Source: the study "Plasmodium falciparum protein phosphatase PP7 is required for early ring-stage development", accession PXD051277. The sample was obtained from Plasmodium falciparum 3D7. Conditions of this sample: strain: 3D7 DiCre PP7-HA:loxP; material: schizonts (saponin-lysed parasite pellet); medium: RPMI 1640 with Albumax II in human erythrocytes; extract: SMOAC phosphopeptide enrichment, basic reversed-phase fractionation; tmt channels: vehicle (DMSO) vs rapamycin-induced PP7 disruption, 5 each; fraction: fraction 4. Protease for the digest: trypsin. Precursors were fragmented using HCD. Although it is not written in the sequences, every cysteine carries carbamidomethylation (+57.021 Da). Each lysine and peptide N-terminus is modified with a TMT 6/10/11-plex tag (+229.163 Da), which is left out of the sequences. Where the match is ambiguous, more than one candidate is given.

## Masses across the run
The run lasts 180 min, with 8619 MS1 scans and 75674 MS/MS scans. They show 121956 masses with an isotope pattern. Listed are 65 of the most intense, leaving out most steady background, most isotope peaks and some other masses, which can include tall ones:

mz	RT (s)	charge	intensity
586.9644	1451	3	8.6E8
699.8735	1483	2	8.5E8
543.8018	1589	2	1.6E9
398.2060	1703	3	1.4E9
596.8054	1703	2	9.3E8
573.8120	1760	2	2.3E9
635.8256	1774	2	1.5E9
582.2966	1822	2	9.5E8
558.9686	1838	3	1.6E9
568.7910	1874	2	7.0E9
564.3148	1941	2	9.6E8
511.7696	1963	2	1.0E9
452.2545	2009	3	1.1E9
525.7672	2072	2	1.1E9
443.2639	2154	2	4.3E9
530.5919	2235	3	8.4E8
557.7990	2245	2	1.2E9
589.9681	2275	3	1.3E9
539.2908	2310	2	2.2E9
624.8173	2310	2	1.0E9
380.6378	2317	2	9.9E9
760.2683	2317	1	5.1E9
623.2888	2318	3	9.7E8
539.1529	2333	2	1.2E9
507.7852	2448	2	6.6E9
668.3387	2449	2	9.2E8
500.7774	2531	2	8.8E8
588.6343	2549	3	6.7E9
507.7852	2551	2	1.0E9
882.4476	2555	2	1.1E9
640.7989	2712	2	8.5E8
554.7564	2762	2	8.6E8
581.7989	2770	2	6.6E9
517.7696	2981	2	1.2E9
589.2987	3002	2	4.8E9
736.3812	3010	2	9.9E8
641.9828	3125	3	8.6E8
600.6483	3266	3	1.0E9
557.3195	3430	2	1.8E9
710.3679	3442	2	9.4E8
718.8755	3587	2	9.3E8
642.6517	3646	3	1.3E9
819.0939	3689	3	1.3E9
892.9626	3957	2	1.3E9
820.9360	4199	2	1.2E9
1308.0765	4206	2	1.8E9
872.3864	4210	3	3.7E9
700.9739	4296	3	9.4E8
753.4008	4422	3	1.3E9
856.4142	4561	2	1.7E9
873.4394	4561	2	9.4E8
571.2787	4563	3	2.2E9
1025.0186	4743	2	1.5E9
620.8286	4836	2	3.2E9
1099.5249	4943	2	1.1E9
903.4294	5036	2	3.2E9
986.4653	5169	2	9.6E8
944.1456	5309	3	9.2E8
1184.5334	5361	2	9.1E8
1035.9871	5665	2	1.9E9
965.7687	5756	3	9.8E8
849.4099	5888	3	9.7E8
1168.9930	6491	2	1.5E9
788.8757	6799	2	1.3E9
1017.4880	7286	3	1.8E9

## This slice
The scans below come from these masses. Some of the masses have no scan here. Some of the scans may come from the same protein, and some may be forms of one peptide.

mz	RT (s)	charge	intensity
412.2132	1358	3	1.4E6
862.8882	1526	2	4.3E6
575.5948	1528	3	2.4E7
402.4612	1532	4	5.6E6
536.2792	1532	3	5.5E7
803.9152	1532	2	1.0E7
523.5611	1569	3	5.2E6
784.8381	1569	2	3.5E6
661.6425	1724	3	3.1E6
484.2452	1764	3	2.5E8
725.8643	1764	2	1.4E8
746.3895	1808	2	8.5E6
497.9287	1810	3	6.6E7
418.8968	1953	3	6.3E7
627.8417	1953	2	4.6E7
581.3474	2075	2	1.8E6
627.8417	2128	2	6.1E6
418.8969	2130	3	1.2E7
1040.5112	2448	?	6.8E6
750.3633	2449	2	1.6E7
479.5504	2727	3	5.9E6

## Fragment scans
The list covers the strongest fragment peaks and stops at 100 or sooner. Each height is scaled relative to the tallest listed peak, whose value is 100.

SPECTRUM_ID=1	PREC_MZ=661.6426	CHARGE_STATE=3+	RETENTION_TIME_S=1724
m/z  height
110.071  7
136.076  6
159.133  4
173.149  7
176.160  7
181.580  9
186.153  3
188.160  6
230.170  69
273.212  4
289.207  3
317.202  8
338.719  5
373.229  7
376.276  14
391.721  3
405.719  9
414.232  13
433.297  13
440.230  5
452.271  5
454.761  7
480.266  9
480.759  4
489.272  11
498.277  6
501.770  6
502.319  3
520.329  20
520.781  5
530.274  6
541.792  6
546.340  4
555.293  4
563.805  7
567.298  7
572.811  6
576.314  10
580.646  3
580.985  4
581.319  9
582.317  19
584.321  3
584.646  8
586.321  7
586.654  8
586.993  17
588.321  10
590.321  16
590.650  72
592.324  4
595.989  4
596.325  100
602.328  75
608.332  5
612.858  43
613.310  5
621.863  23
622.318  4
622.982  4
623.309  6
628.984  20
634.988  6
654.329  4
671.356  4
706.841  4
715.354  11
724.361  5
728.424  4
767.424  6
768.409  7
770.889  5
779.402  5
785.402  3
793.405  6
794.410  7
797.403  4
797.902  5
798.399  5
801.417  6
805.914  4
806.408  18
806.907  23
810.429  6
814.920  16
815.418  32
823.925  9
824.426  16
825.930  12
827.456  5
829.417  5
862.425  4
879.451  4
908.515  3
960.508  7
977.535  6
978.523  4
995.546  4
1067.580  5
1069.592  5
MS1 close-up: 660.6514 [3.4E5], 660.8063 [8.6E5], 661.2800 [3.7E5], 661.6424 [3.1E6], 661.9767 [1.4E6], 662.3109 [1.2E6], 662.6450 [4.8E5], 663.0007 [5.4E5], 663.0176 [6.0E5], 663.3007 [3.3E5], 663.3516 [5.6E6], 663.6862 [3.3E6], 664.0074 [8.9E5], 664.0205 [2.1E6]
Top hit: SYSSRS[Phospho]YS[Phospho]RSGK
Posterior probability: 95%
Peak assignments: 230.170 [tag ion], 520.329 [y3], 628.984 [precursor-H3PO4+++], 376.276 [y1], 433.297 [y2], 480.266 [b2], 405.719 [b5++], 317.202 [b1], 454.761 [y6-H3PO4++], 567.298 [b3], 373.229 [y5-H3PO4++], 793.405 [b5-NH3], 136.076 [Imm-Y], 810.429 [b5], 338.719 [y4++], 452.271 [a2], 440.230 [b6-H3PO4++], 654.329 [b4], 879.451 [b6-H3PO4], 908.515 [y6-H3PO4], 502.319 [y3-H2O], 289.207 [a1]

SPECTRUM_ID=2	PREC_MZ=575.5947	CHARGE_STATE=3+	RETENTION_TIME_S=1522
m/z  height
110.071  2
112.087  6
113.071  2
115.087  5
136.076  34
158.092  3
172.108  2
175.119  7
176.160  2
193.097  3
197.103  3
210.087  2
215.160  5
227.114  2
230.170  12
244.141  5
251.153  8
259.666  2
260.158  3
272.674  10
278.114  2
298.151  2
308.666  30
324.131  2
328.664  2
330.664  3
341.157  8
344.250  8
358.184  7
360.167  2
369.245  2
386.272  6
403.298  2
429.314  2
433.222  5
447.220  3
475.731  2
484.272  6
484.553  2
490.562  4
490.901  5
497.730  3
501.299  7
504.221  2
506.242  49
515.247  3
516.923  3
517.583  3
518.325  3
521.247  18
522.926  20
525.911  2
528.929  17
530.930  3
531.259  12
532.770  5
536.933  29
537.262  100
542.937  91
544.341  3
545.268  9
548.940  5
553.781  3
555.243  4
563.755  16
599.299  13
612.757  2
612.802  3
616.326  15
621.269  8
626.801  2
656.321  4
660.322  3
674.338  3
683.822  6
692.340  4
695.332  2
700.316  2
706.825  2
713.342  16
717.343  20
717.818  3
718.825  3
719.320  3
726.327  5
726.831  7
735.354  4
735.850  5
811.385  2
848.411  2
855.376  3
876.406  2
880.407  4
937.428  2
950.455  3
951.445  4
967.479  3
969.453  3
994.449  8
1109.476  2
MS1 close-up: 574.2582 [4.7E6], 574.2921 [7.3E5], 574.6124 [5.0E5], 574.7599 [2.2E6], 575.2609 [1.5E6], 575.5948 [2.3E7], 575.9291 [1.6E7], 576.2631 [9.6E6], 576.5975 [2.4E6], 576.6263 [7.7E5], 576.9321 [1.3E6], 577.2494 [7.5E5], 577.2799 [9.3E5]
Top hit: RDDGGYGRYNS[Phospho]R
Posterior probability: 99%
Peak assignments: 542.937 [precursor-H3PO4+++], 506.242 [y9-H3PO4++], 136.076 [Imm-Y], 308.666 [b3++], 521.247 [y4-H3PO4], 563.755 [y10-H3PO4++], 713.342 [b5-NH3], 616.326 [b3], 599.299 [b3-NH3], 230.170 [tag ion], 545.268 [b8-NH3++], 621.269 [y11-H3PO4++], 251.153 [b2++], 358.184 [y3-H3PO4], 501.299 [b2], 175.119 [y1], 484.272 [b2-NH3], 683.822 [b10-NH3++], 112.087 [Imm-R-NH3], 386.272 [b1], 244.141 [y2-H3PO4], 692.340 [b10++], 656.321 [b4-NH3], 553.781 [b8++], 158.092 [y1-NH3], 950.455 [b7], 447.220 [b6++], 876.406 [b6-NH3], 278.114 [internal YN], 626.801 [b9-NH3++], 328.664 [b4-NH3++], 475.731 [b7++]

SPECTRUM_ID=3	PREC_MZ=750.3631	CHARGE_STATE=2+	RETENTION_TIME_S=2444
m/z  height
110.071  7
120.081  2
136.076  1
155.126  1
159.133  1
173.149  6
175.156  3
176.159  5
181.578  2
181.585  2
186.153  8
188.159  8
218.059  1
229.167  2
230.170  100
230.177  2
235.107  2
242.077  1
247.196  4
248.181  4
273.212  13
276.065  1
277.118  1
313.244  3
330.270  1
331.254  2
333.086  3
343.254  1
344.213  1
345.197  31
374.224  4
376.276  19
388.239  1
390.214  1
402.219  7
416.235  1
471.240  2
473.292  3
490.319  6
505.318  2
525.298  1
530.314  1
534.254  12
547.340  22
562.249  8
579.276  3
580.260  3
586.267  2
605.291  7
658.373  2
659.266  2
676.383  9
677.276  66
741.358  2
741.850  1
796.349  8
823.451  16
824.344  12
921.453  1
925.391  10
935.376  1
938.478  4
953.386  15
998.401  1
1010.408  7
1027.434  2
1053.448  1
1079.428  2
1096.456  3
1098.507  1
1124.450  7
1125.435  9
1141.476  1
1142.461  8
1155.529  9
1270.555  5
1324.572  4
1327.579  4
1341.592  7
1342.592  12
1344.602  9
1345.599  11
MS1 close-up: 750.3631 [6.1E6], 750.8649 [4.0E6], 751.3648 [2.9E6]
Top hit: DGCDFEGNK
Posterior probability: 99%
Peak assignments: 230.170 [tag ion], 677.276 [b4], 345.197 [b1], 547.340 [y3], 376.276 [y1], 823.451 [y5], 953.386 [b6], 534.254 [a3], 824.344 [b5], 925.391 [a6], 1155.529 [y8], 676.383 [y4], 562.249 [b3], 796.349 [a5], 402.219 [b2], 1124.450 [b8], 1010.408 [b7], 490.319 [y2], 938.478 [y6], 374.224 [a2], 1096.456 [a8], 333.086 [internal GCD], 473.292 [y2-NH3], 659.266 [b4-H2O], 741.358 [precursor-H2O++], 658.373 [y4-H2O], 120.081 [Imm-F], 921.453 [y6-NH3], 276.065 [internal CD], 1098.507 [y7], 935.376 [b6-H2O], 277.118 [internal FE], 218.059 [internal GC], 530.314 [y3-NH3], 741.850 [precursor-NH3++]

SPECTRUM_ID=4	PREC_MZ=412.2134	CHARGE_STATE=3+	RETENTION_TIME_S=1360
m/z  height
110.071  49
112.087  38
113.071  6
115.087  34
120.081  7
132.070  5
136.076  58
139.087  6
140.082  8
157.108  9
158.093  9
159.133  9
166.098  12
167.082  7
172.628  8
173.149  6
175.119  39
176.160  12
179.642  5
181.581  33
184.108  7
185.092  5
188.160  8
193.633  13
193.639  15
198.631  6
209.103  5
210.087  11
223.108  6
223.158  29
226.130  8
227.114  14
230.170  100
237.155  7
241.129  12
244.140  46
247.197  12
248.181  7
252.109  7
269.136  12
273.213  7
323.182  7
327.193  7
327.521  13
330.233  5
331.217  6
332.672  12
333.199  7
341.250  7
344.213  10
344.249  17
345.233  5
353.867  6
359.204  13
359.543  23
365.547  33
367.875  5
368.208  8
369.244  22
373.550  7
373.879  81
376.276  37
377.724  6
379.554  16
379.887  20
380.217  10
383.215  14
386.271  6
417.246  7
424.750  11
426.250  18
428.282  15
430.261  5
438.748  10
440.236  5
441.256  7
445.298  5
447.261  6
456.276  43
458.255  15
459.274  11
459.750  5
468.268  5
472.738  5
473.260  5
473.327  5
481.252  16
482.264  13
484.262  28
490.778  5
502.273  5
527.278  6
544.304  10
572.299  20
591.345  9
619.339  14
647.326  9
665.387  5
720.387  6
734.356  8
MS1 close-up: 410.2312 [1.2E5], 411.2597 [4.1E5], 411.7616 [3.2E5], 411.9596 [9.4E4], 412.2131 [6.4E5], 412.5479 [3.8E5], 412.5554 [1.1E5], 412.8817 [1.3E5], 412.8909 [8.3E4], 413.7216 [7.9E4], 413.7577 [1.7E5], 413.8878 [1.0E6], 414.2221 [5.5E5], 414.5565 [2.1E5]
Top hit: RSYTRS[Phospho]R
Posterior probability: 85%
Competing matches: something unlisted (15%)
Peak assignments: 230.170 [tag ion], 136.076 [Imm-Y], 244.140 [y2-H3PO4], 456.276 [b2-NH3], 175.119 [y1], 112.087 [Imm-R-NH3], 379.887 [precursor-H3PO4+++ isotope], 379.554 [precursor-H3PO4+++], 193.639 [b1++], 619.339 [b3-NH3], 438.748 [b5-NH3++], 158.093 [y1-NH3], 157.108 [y1-H2O], 237.155 [b2++], 386.271 [b1], 447.261 [b5++], 720.387 [b4-NH3]

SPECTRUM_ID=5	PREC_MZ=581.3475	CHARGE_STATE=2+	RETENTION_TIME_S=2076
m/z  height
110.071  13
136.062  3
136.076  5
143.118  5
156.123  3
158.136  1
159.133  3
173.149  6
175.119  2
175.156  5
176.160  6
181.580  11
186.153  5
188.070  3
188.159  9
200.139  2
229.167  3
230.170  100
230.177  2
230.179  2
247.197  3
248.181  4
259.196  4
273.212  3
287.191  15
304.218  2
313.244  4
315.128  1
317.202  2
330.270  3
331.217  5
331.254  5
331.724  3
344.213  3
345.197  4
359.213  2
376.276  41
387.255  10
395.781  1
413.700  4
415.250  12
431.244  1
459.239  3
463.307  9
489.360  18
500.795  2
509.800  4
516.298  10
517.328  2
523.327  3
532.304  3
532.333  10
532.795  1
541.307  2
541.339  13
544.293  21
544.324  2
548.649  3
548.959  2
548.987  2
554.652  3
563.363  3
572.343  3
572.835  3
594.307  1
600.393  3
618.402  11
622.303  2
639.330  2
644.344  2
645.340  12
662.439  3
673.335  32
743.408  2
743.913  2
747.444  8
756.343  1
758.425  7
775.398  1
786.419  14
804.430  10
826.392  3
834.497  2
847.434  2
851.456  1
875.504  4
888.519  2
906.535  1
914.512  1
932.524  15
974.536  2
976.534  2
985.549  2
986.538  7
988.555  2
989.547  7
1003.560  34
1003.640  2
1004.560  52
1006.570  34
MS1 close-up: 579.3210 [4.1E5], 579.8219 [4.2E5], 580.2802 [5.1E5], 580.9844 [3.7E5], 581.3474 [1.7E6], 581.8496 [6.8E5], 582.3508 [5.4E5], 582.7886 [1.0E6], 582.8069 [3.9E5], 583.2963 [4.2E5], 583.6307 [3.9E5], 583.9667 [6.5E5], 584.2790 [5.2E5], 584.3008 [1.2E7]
Top hit: not identified

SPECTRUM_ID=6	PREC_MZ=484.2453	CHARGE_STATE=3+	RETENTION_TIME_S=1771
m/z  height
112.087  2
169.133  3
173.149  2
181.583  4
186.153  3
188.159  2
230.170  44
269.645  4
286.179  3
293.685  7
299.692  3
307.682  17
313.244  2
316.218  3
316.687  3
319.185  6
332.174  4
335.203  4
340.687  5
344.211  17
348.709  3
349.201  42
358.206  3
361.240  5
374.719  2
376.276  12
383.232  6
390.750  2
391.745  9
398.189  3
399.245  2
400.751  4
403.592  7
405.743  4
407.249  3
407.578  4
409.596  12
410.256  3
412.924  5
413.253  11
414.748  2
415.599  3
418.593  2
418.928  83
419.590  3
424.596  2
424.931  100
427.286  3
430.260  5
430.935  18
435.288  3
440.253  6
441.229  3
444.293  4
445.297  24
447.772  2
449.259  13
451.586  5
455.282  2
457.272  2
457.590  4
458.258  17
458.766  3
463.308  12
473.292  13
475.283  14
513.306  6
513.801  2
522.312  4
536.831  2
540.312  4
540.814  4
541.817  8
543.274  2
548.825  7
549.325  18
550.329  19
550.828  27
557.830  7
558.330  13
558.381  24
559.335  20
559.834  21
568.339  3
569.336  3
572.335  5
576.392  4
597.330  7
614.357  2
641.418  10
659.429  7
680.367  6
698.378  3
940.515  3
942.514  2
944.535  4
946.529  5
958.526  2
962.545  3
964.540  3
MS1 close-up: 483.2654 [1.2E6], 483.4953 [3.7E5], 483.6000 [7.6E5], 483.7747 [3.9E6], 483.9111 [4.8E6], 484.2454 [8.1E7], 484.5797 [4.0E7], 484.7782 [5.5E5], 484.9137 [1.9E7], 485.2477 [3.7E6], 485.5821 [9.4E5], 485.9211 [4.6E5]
Top hit: NNRT[Phospho]IS[Phospho]K
Posterior probability: 99%
Peak assignments: 230.170 [tag ion], 349.201 [b4-H3PO4++], 445.297 [y2-H3PO4], 558.381 [y3-H3PO4], 344.211 [b1], 307.682 [b3++], 458.258 [b2], 376.276 [y1], 597.330 [b3-NH3], 451.586 [precursor-H3PO4+++], 430.260 [a2], 405.743 [b5-H3PO4++], 398.189 [b4++], 441.229 [b2-NH3], 316.218 [a1], 543.274 [y2], 112.087 [Imm-R-NH3], 614.357 [b3]

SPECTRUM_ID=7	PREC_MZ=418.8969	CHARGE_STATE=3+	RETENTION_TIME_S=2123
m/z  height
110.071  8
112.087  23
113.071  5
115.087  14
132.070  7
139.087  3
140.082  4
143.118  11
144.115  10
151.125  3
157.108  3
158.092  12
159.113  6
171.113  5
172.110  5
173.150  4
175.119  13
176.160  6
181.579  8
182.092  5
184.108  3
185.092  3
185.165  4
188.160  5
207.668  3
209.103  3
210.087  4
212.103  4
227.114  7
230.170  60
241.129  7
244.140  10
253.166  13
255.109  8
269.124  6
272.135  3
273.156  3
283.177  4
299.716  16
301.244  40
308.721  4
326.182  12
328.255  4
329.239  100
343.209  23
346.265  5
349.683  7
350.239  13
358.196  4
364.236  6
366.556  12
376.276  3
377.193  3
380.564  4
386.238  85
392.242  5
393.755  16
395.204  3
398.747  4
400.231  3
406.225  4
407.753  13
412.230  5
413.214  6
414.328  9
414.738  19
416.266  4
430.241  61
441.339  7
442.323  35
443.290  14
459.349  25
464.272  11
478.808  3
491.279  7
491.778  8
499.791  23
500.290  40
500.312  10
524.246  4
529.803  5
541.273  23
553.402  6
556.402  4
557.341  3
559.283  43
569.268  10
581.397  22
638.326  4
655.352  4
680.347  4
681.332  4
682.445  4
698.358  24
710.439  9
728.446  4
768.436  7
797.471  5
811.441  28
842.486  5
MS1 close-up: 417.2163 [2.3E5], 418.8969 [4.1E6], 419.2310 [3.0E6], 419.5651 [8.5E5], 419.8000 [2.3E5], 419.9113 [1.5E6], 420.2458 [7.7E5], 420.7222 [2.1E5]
Top hit: VIRESVS[Phospho]R
Posterior probability: 99%
Peak assignments: 329.239 [b1], 386.238 [precursor-H3PO4+++], 430.241 [y4-H3PO4], 230.170 [tag ion], 559.283 [y5-H3PO4], 301.244 [a1], 442.323 [b2], 343.209 [y3-H3PO4], 112.087 [Imm-R-NH3], 581.397 [b3-NH3], 414.738 [y7-H3PO4++], 299.716 [b3++], 175.119 [y1], 407.753 [b5++], 158.092 [y1-NH3], 244.140 [y2-H3PO4], 414.328 [a2], 710.439 [b4-NH3], 364.236 [b4++], 797.471 [b5-NH3], 172.110 [y3-H3PO4++], 358.196 [y6-H3PO4++], 398.747 [b5-H2O++], 157.108 [y1-H2O]

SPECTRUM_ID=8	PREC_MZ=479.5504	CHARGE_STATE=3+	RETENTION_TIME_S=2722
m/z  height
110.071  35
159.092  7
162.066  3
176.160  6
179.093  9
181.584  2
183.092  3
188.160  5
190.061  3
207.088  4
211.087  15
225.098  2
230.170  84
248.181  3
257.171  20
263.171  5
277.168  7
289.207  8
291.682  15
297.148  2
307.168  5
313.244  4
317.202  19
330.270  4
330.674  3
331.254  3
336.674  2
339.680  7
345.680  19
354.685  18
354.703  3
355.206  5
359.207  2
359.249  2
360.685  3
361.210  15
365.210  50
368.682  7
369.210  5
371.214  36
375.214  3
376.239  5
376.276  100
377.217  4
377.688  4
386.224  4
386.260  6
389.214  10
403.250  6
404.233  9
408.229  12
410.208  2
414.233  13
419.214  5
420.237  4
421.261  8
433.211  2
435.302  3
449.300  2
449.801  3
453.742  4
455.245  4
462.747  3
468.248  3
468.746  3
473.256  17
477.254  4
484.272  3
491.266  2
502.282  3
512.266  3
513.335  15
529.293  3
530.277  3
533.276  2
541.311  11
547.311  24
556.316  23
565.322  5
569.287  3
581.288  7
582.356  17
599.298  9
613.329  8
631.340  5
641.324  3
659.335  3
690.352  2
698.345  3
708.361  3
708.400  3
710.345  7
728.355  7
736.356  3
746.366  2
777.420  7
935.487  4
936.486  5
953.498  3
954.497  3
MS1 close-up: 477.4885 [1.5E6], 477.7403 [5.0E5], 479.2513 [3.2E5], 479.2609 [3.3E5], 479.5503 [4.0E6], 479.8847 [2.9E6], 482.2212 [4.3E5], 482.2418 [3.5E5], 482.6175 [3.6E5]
Top hit: SSS[Phospho]WS[Phospho]HK
Posterior probability: 75%
Competing matches: SS[Phospho]SWS[Phospho]HK (15%)
Peak assignments for the first candidate: 376.276 [y1], 230.170 [tag ion], 110.071 [Imm-H], 257.171 [y2++], 317.202 [b1], 582.356 [y3-H3PO4], 473.256 [b3-H3PO4], 513.335 [y2], 291.682 [y3-H3PO4++], 404.233 [b2], 289.207 [a1], 159.092 [Imm-W], 376.239 [a2], 386.224 [b2-H2O], 659.335 [b4-H3PO4], 359.249 [y1-NH3]

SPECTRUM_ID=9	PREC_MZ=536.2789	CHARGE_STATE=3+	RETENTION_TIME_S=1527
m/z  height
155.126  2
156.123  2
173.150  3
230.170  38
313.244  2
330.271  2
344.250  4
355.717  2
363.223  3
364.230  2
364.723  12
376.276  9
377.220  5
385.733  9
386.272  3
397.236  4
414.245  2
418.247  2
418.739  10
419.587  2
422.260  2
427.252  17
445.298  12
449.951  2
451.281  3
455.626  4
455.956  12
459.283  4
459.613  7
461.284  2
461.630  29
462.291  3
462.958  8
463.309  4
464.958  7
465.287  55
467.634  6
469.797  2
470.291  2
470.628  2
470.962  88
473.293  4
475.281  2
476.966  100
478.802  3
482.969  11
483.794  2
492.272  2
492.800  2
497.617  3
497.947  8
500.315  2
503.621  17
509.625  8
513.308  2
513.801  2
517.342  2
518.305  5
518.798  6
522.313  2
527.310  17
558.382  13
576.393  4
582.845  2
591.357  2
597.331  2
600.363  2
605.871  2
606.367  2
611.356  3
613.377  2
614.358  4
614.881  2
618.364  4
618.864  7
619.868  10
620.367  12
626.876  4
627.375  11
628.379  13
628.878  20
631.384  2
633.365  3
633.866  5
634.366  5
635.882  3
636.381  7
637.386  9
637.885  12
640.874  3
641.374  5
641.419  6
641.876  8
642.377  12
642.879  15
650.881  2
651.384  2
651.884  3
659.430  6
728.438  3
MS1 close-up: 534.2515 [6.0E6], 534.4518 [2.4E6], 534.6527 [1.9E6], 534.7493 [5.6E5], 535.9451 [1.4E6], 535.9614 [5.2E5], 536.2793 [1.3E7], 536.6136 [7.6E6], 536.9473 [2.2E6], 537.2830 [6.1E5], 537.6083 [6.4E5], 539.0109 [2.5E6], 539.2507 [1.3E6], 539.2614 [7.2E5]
Relative to scan 6, this peptide measures about 156.10 Da heavier. Shared peaks include that scan's y1. Shifted by that mass, divided by the ion's charge: scan 6's b1 to 500.315 (b2 here), b2 to 614.358 (b3 here), b3++ to 385.733 (b4++ here).
Top hit: RNNRT[Phospho]IS[Phospho]K
Posterior probability: 90%
Peak assignments: 230.170 [tag ion], 427.252 [b5-H3PO4++], 503.621 [precursor-H3PO4+++], 558.382 [y3-H3PO4], 445.298 [y2-H3PO4], 376.276 [y1], 385.733 [b4++], 377.220 [b4-NH3++], 614.358 [b3], 386.272 [b1], 500.315 [b2], 483.794 [b6-H3PO4++], 597.331 [b3-NH3]

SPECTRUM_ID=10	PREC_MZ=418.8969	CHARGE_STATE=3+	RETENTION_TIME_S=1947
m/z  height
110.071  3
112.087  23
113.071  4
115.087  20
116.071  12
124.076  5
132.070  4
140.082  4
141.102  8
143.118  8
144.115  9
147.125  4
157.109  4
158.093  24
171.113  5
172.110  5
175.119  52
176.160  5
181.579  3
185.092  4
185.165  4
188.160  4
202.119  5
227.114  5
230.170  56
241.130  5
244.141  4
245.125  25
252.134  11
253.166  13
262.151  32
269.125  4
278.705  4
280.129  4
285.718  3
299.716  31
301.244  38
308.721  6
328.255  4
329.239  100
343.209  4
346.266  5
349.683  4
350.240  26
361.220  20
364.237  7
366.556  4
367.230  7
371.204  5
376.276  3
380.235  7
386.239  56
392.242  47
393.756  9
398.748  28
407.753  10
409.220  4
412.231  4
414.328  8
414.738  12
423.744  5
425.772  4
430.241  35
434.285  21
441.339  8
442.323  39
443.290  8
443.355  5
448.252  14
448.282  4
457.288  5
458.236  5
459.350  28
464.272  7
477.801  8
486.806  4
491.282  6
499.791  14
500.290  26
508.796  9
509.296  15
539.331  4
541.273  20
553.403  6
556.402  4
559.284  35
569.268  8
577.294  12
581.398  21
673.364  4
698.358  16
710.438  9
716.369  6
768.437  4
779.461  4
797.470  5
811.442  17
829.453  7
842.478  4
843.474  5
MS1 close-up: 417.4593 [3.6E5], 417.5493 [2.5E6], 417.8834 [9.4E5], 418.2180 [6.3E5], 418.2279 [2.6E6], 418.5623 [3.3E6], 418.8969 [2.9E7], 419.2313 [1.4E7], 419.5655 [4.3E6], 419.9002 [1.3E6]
The same precursor as scan 7, but 3 min earlier. A modification may sit on another residue here, which would move the fragments between the two sites. Shared peaks include that scan's b1, b2, b3++, b4++ and y1.
Top hit: VIRES[Phospho]VSR
Posterior probability: 99%
Peak assignments: 329.239 [b1], 230.170 [tag ion], 386.239 [precursor-H3PO4+++], 175.119 [y1], 442.323 [b2], 301.244 [a1], 559.284 [y5-H3PO4], 430.241 [y4-H3PO4], 262.151 [y2], 299.716 [b3++], 398.748 [b5-H3PO4++], 245.125 [y2-NH3], 158.093 [y1-NH3], 112.087 [Imm-R-NH3], 581.398 [b3-NH3], 361.220 [y3], 414.738 [y7-H3PO4++], 710.438 [b4-NH3], 414.328 [a2], 364.237 [b4++], 172.110 [y3-H2O++], 448.282 [b6-H3PO4++], 244.141 [y2-H2O], 157.109 [y1-H2O], 343.209 [y3-H2O]

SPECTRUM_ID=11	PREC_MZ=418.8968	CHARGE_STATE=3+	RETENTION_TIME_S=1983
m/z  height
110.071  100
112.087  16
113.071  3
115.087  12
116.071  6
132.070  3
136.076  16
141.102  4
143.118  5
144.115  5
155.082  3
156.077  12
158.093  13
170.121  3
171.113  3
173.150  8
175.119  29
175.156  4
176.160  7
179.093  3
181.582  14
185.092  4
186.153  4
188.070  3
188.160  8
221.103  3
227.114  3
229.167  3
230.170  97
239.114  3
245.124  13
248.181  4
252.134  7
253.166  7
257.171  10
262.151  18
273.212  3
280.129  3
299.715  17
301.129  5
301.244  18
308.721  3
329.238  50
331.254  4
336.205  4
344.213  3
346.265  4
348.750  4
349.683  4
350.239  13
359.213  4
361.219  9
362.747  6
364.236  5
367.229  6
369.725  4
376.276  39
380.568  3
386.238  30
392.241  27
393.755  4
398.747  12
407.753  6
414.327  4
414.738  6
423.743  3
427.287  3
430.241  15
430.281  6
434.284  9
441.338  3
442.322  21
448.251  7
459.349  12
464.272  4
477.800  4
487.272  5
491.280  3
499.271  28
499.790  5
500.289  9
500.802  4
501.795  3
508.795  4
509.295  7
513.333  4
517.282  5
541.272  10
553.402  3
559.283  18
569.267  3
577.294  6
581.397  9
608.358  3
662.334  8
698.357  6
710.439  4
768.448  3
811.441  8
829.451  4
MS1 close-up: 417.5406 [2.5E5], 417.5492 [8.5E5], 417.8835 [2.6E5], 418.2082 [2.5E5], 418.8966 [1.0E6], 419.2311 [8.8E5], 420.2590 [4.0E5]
Same precursor as scan 7, but 2 min earlier. A modification may sit on another residue here, which would move the fragments between the two sites. Recurring here: scan 7's b1, b2, b3++, b4++ and y1.
Top hit: VIRES[Phospho]VSR
Posterior probability: 99%
Peak assignments: 230.170 [tag ion], 329.238 [b1], 386.238 [precursor-H3PO4+++], 175.119 [y1], 442.322 [b2], 559.283 [y5-H3PO4], 262.151 [y2], 301.244 [a1], 299.715 [b3++], 112.087 [Imm-R-NH3], 430.241 [y4-H3PO4], 245.124 [y2-NH3], 158.093 [y1-NH3], 398.747 [b5-H3PO4++], 581.397 [b3-NH3], 361.219 [y3], 414.738 [y7-H3PO4++], 364.236 [b4++], 710.439 [b4-NH3], 414.327 [a2]

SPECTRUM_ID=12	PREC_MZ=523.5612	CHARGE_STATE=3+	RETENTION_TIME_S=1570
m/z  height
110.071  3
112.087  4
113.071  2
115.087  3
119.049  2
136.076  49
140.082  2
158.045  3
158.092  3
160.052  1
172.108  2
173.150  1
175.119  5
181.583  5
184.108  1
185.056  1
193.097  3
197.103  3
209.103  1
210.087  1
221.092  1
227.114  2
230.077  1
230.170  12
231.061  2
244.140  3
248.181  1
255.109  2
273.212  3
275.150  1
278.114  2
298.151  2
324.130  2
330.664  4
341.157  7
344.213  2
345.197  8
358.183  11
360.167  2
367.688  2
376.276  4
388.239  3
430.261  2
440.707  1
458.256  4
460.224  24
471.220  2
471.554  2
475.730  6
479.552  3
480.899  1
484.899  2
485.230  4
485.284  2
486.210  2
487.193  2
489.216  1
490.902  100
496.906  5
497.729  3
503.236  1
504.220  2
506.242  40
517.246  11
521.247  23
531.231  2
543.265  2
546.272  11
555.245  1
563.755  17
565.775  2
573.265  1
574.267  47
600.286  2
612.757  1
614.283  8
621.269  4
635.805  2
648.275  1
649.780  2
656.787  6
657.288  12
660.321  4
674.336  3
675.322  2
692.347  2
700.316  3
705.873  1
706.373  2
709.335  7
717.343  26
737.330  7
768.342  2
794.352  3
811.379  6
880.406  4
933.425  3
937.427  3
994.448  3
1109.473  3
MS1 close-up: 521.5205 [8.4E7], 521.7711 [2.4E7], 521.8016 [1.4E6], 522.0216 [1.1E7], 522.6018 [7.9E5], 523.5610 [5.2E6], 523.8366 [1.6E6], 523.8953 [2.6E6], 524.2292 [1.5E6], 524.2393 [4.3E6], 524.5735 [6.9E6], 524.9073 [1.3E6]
Relative to scan 2, this peptide measures about 156.10 Da lighter. Shared peaks include that scan's y1. Shifted by that mass, divided by the ion's charge: that scan's b2 to 345.197 (b1 here), b3 to 460.224 (b2 here), b7 to 794.352 (b6 here), b8++ to 475.730 (b7++ here), b10++ to 614.283 (b9++ here).
Top hit: DDGGYGRYNS[Phospho]R
Posterior probability: 99%
Peak assignments: 490.902 [precursor-H3PO4+++], 136.076 [Imm-Y], 574.267 [b4], 506.242 [y9-H3PO4++], 460.224 [b2], 521.247 [y4-H3PO4], 563.755 [y10-H3PO4++], 230.170 [tag ion], 517.246 [b3], 358.183 [y3-H3PO4], 546.272 [a4], 345.197 [b1], 614.283 [b9++], 709.335 [a5], 737.330 [b5], 475.730 [b7++], 175.119 [y1], 112.087 [Imm-R-NH3], 794.352 [b6], 193.097 [internal GY-CO], 244.140 [y2-H3PO4], 933.425 [b7-NH3], 158.092 [y1-NH3], 278.114 [internal YN], 367.688 [y6-H3PO4++], 221.092 [internal GY], 230.077 [internal DGG]

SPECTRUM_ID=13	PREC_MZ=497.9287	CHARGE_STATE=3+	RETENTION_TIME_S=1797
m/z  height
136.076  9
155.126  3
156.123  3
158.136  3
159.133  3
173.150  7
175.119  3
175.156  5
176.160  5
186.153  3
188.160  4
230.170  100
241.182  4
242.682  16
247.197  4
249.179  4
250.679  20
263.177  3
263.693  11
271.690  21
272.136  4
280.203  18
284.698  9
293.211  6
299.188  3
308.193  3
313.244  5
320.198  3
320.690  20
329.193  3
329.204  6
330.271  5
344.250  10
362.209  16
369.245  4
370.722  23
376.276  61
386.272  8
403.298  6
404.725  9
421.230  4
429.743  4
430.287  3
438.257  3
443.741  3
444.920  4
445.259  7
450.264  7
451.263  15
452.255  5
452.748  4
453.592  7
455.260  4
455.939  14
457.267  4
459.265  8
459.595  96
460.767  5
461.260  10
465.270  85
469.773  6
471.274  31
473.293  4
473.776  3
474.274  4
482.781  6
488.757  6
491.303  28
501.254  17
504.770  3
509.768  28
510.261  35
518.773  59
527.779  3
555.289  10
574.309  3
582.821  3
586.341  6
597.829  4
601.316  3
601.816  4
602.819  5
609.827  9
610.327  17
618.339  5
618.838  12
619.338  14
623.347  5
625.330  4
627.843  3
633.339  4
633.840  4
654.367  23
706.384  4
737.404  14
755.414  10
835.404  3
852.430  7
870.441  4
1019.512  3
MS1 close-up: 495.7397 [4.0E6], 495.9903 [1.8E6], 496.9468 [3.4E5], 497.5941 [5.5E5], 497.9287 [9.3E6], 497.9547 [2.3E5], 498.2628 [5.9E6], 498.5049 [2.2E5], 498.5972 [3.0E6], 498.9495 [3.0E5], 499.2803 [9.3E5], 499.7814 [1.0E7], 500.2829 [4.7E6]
Top hit: RRDT[Phospho]YDK
Posterior probability: 99%
Peak assignments: 230.170 [tag ion], 465.270 [precursor-H3PO4+++], 376.276 [y1], 509.768 [b6-H3PO4++], 491.303 [y2], 370.722 [b4-H3PO4++], 654.367 [y3], 271.690 [b2++], 320.690 [b3-NH3++], 737.404 [y4-H3PO4], 136.076 [Imm-Y], 386.272 [b1], 852.430 [y5-H3PO4], 329.204 [b3++], 452.255 [b5-H3PO4++], 474.274 [y2-NH3], 473.293 [y2-H2O], 263.177 [b2-NH3++], 504.770 [y6-H3PO4++], 320.198 [b3-H2O++]

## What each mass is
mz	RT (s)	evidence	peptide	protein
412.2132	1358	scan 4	RSYTRS[Phospho]R	Serine/arginine-rich splicing factor 1 (Q8I3T5)
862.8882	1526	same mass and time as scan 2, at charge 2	RDDGGYGRYNS[Phospho]R	Serine/arginine-rich splicing factor 1 (Q8I3T5)
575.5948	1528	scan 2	RDDGGYGRYNS[Phospho]R	Serine/arginine-rich splicing factor 1 (Q8I3T5)
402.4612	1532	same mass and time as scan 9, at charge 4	RNNRT[Phospho]IS[Phospho]K	Serine/arginine-rich splicing factor 1 (Q8I3T5)
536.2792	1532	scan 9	RNNRT[Phospho]IS[Phospho]K	Serine/arginine-rich splicing factor 1 (Q8I3T5)
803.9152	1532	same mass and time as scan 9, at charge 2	RNNRT[Phospho]IS[Phospho]K	Serine/arginine-rich splicing factor 1 (Q8I3T5)
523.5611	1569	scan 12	DDGGYGRYNS[Phospho]R	Serine/arginine-rich splicing factor 1 (Q8I3T5)
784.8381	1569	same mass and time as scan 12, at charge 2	DDGGYGRYNS[Phospho]R	Serine/arginine-rich splicing factor 1 (Q8I3T5)
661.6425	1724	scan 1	SYSSRS[Phospho]YS[Phospho]RSGK	Serine/arginine-rich splicing factor 1 (Q8I3T5)
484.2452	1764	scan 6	NNRT[Phospho]IS[Phospho]K	Serine/arginine-rich splicing factor 1 (Q8I3T5)
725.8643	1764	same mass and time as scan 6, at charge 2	NNRT[Phospho]IS[Phospho]K	Serine/arginine-rich splicing factor 1 (Q8I3T5)
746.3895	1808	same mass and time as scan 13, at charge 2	RRDT[Phospho]YDK	Serine/arginine-rich splicing factor 1 (Q8I3T5)
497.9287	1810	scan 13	RRDT[Phospho]YDK	Serine/arginine-rich splicing factor 1 (Q8I3T5)
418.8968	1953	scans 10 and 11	VIRES[Phospho]VSR	Serine/arginine-rich splicing factor 1 (Q8I3T5)
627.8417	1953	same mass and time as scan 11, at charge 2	VIRES[Phospho]VSR	Serine/arginine-rich splicing factor 1 (Q8I3T5)
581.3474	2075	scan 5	not assigned	-
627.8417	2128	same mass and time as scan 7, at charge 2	VIRESVS[Phospho]R	Serine/arginine-rich splicing factor 1 (Q8I3T5)
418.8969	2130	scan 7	VIRESVS[Phospho]R	Serine/arginine-rich splicing factor 1 (Q8I3T5)
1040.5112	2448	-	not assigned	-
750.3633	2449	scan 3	DGCDFEGNK	Serine/arginine-rich splicing factor 1 (Q8I3T5)
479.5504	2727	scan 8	SSS[Phospho]WS[Phospho]HK (site uncertain)	Serine/arginine-rich splicing factor 1 (Q8I3T5)

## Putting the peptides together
- Scans 1, 2, 3, 4, 6, 7, 8, 9, 10, 11, 12 and 13: 10 peptides of Serine/arginine-rich splicing factor 1 (PF3D7_0517300, Q8I3T5). These scans cover residues 2-9, 67-75, 191-202, 205-223, 250-256, 271-278 and 289-295 of its 298 residues.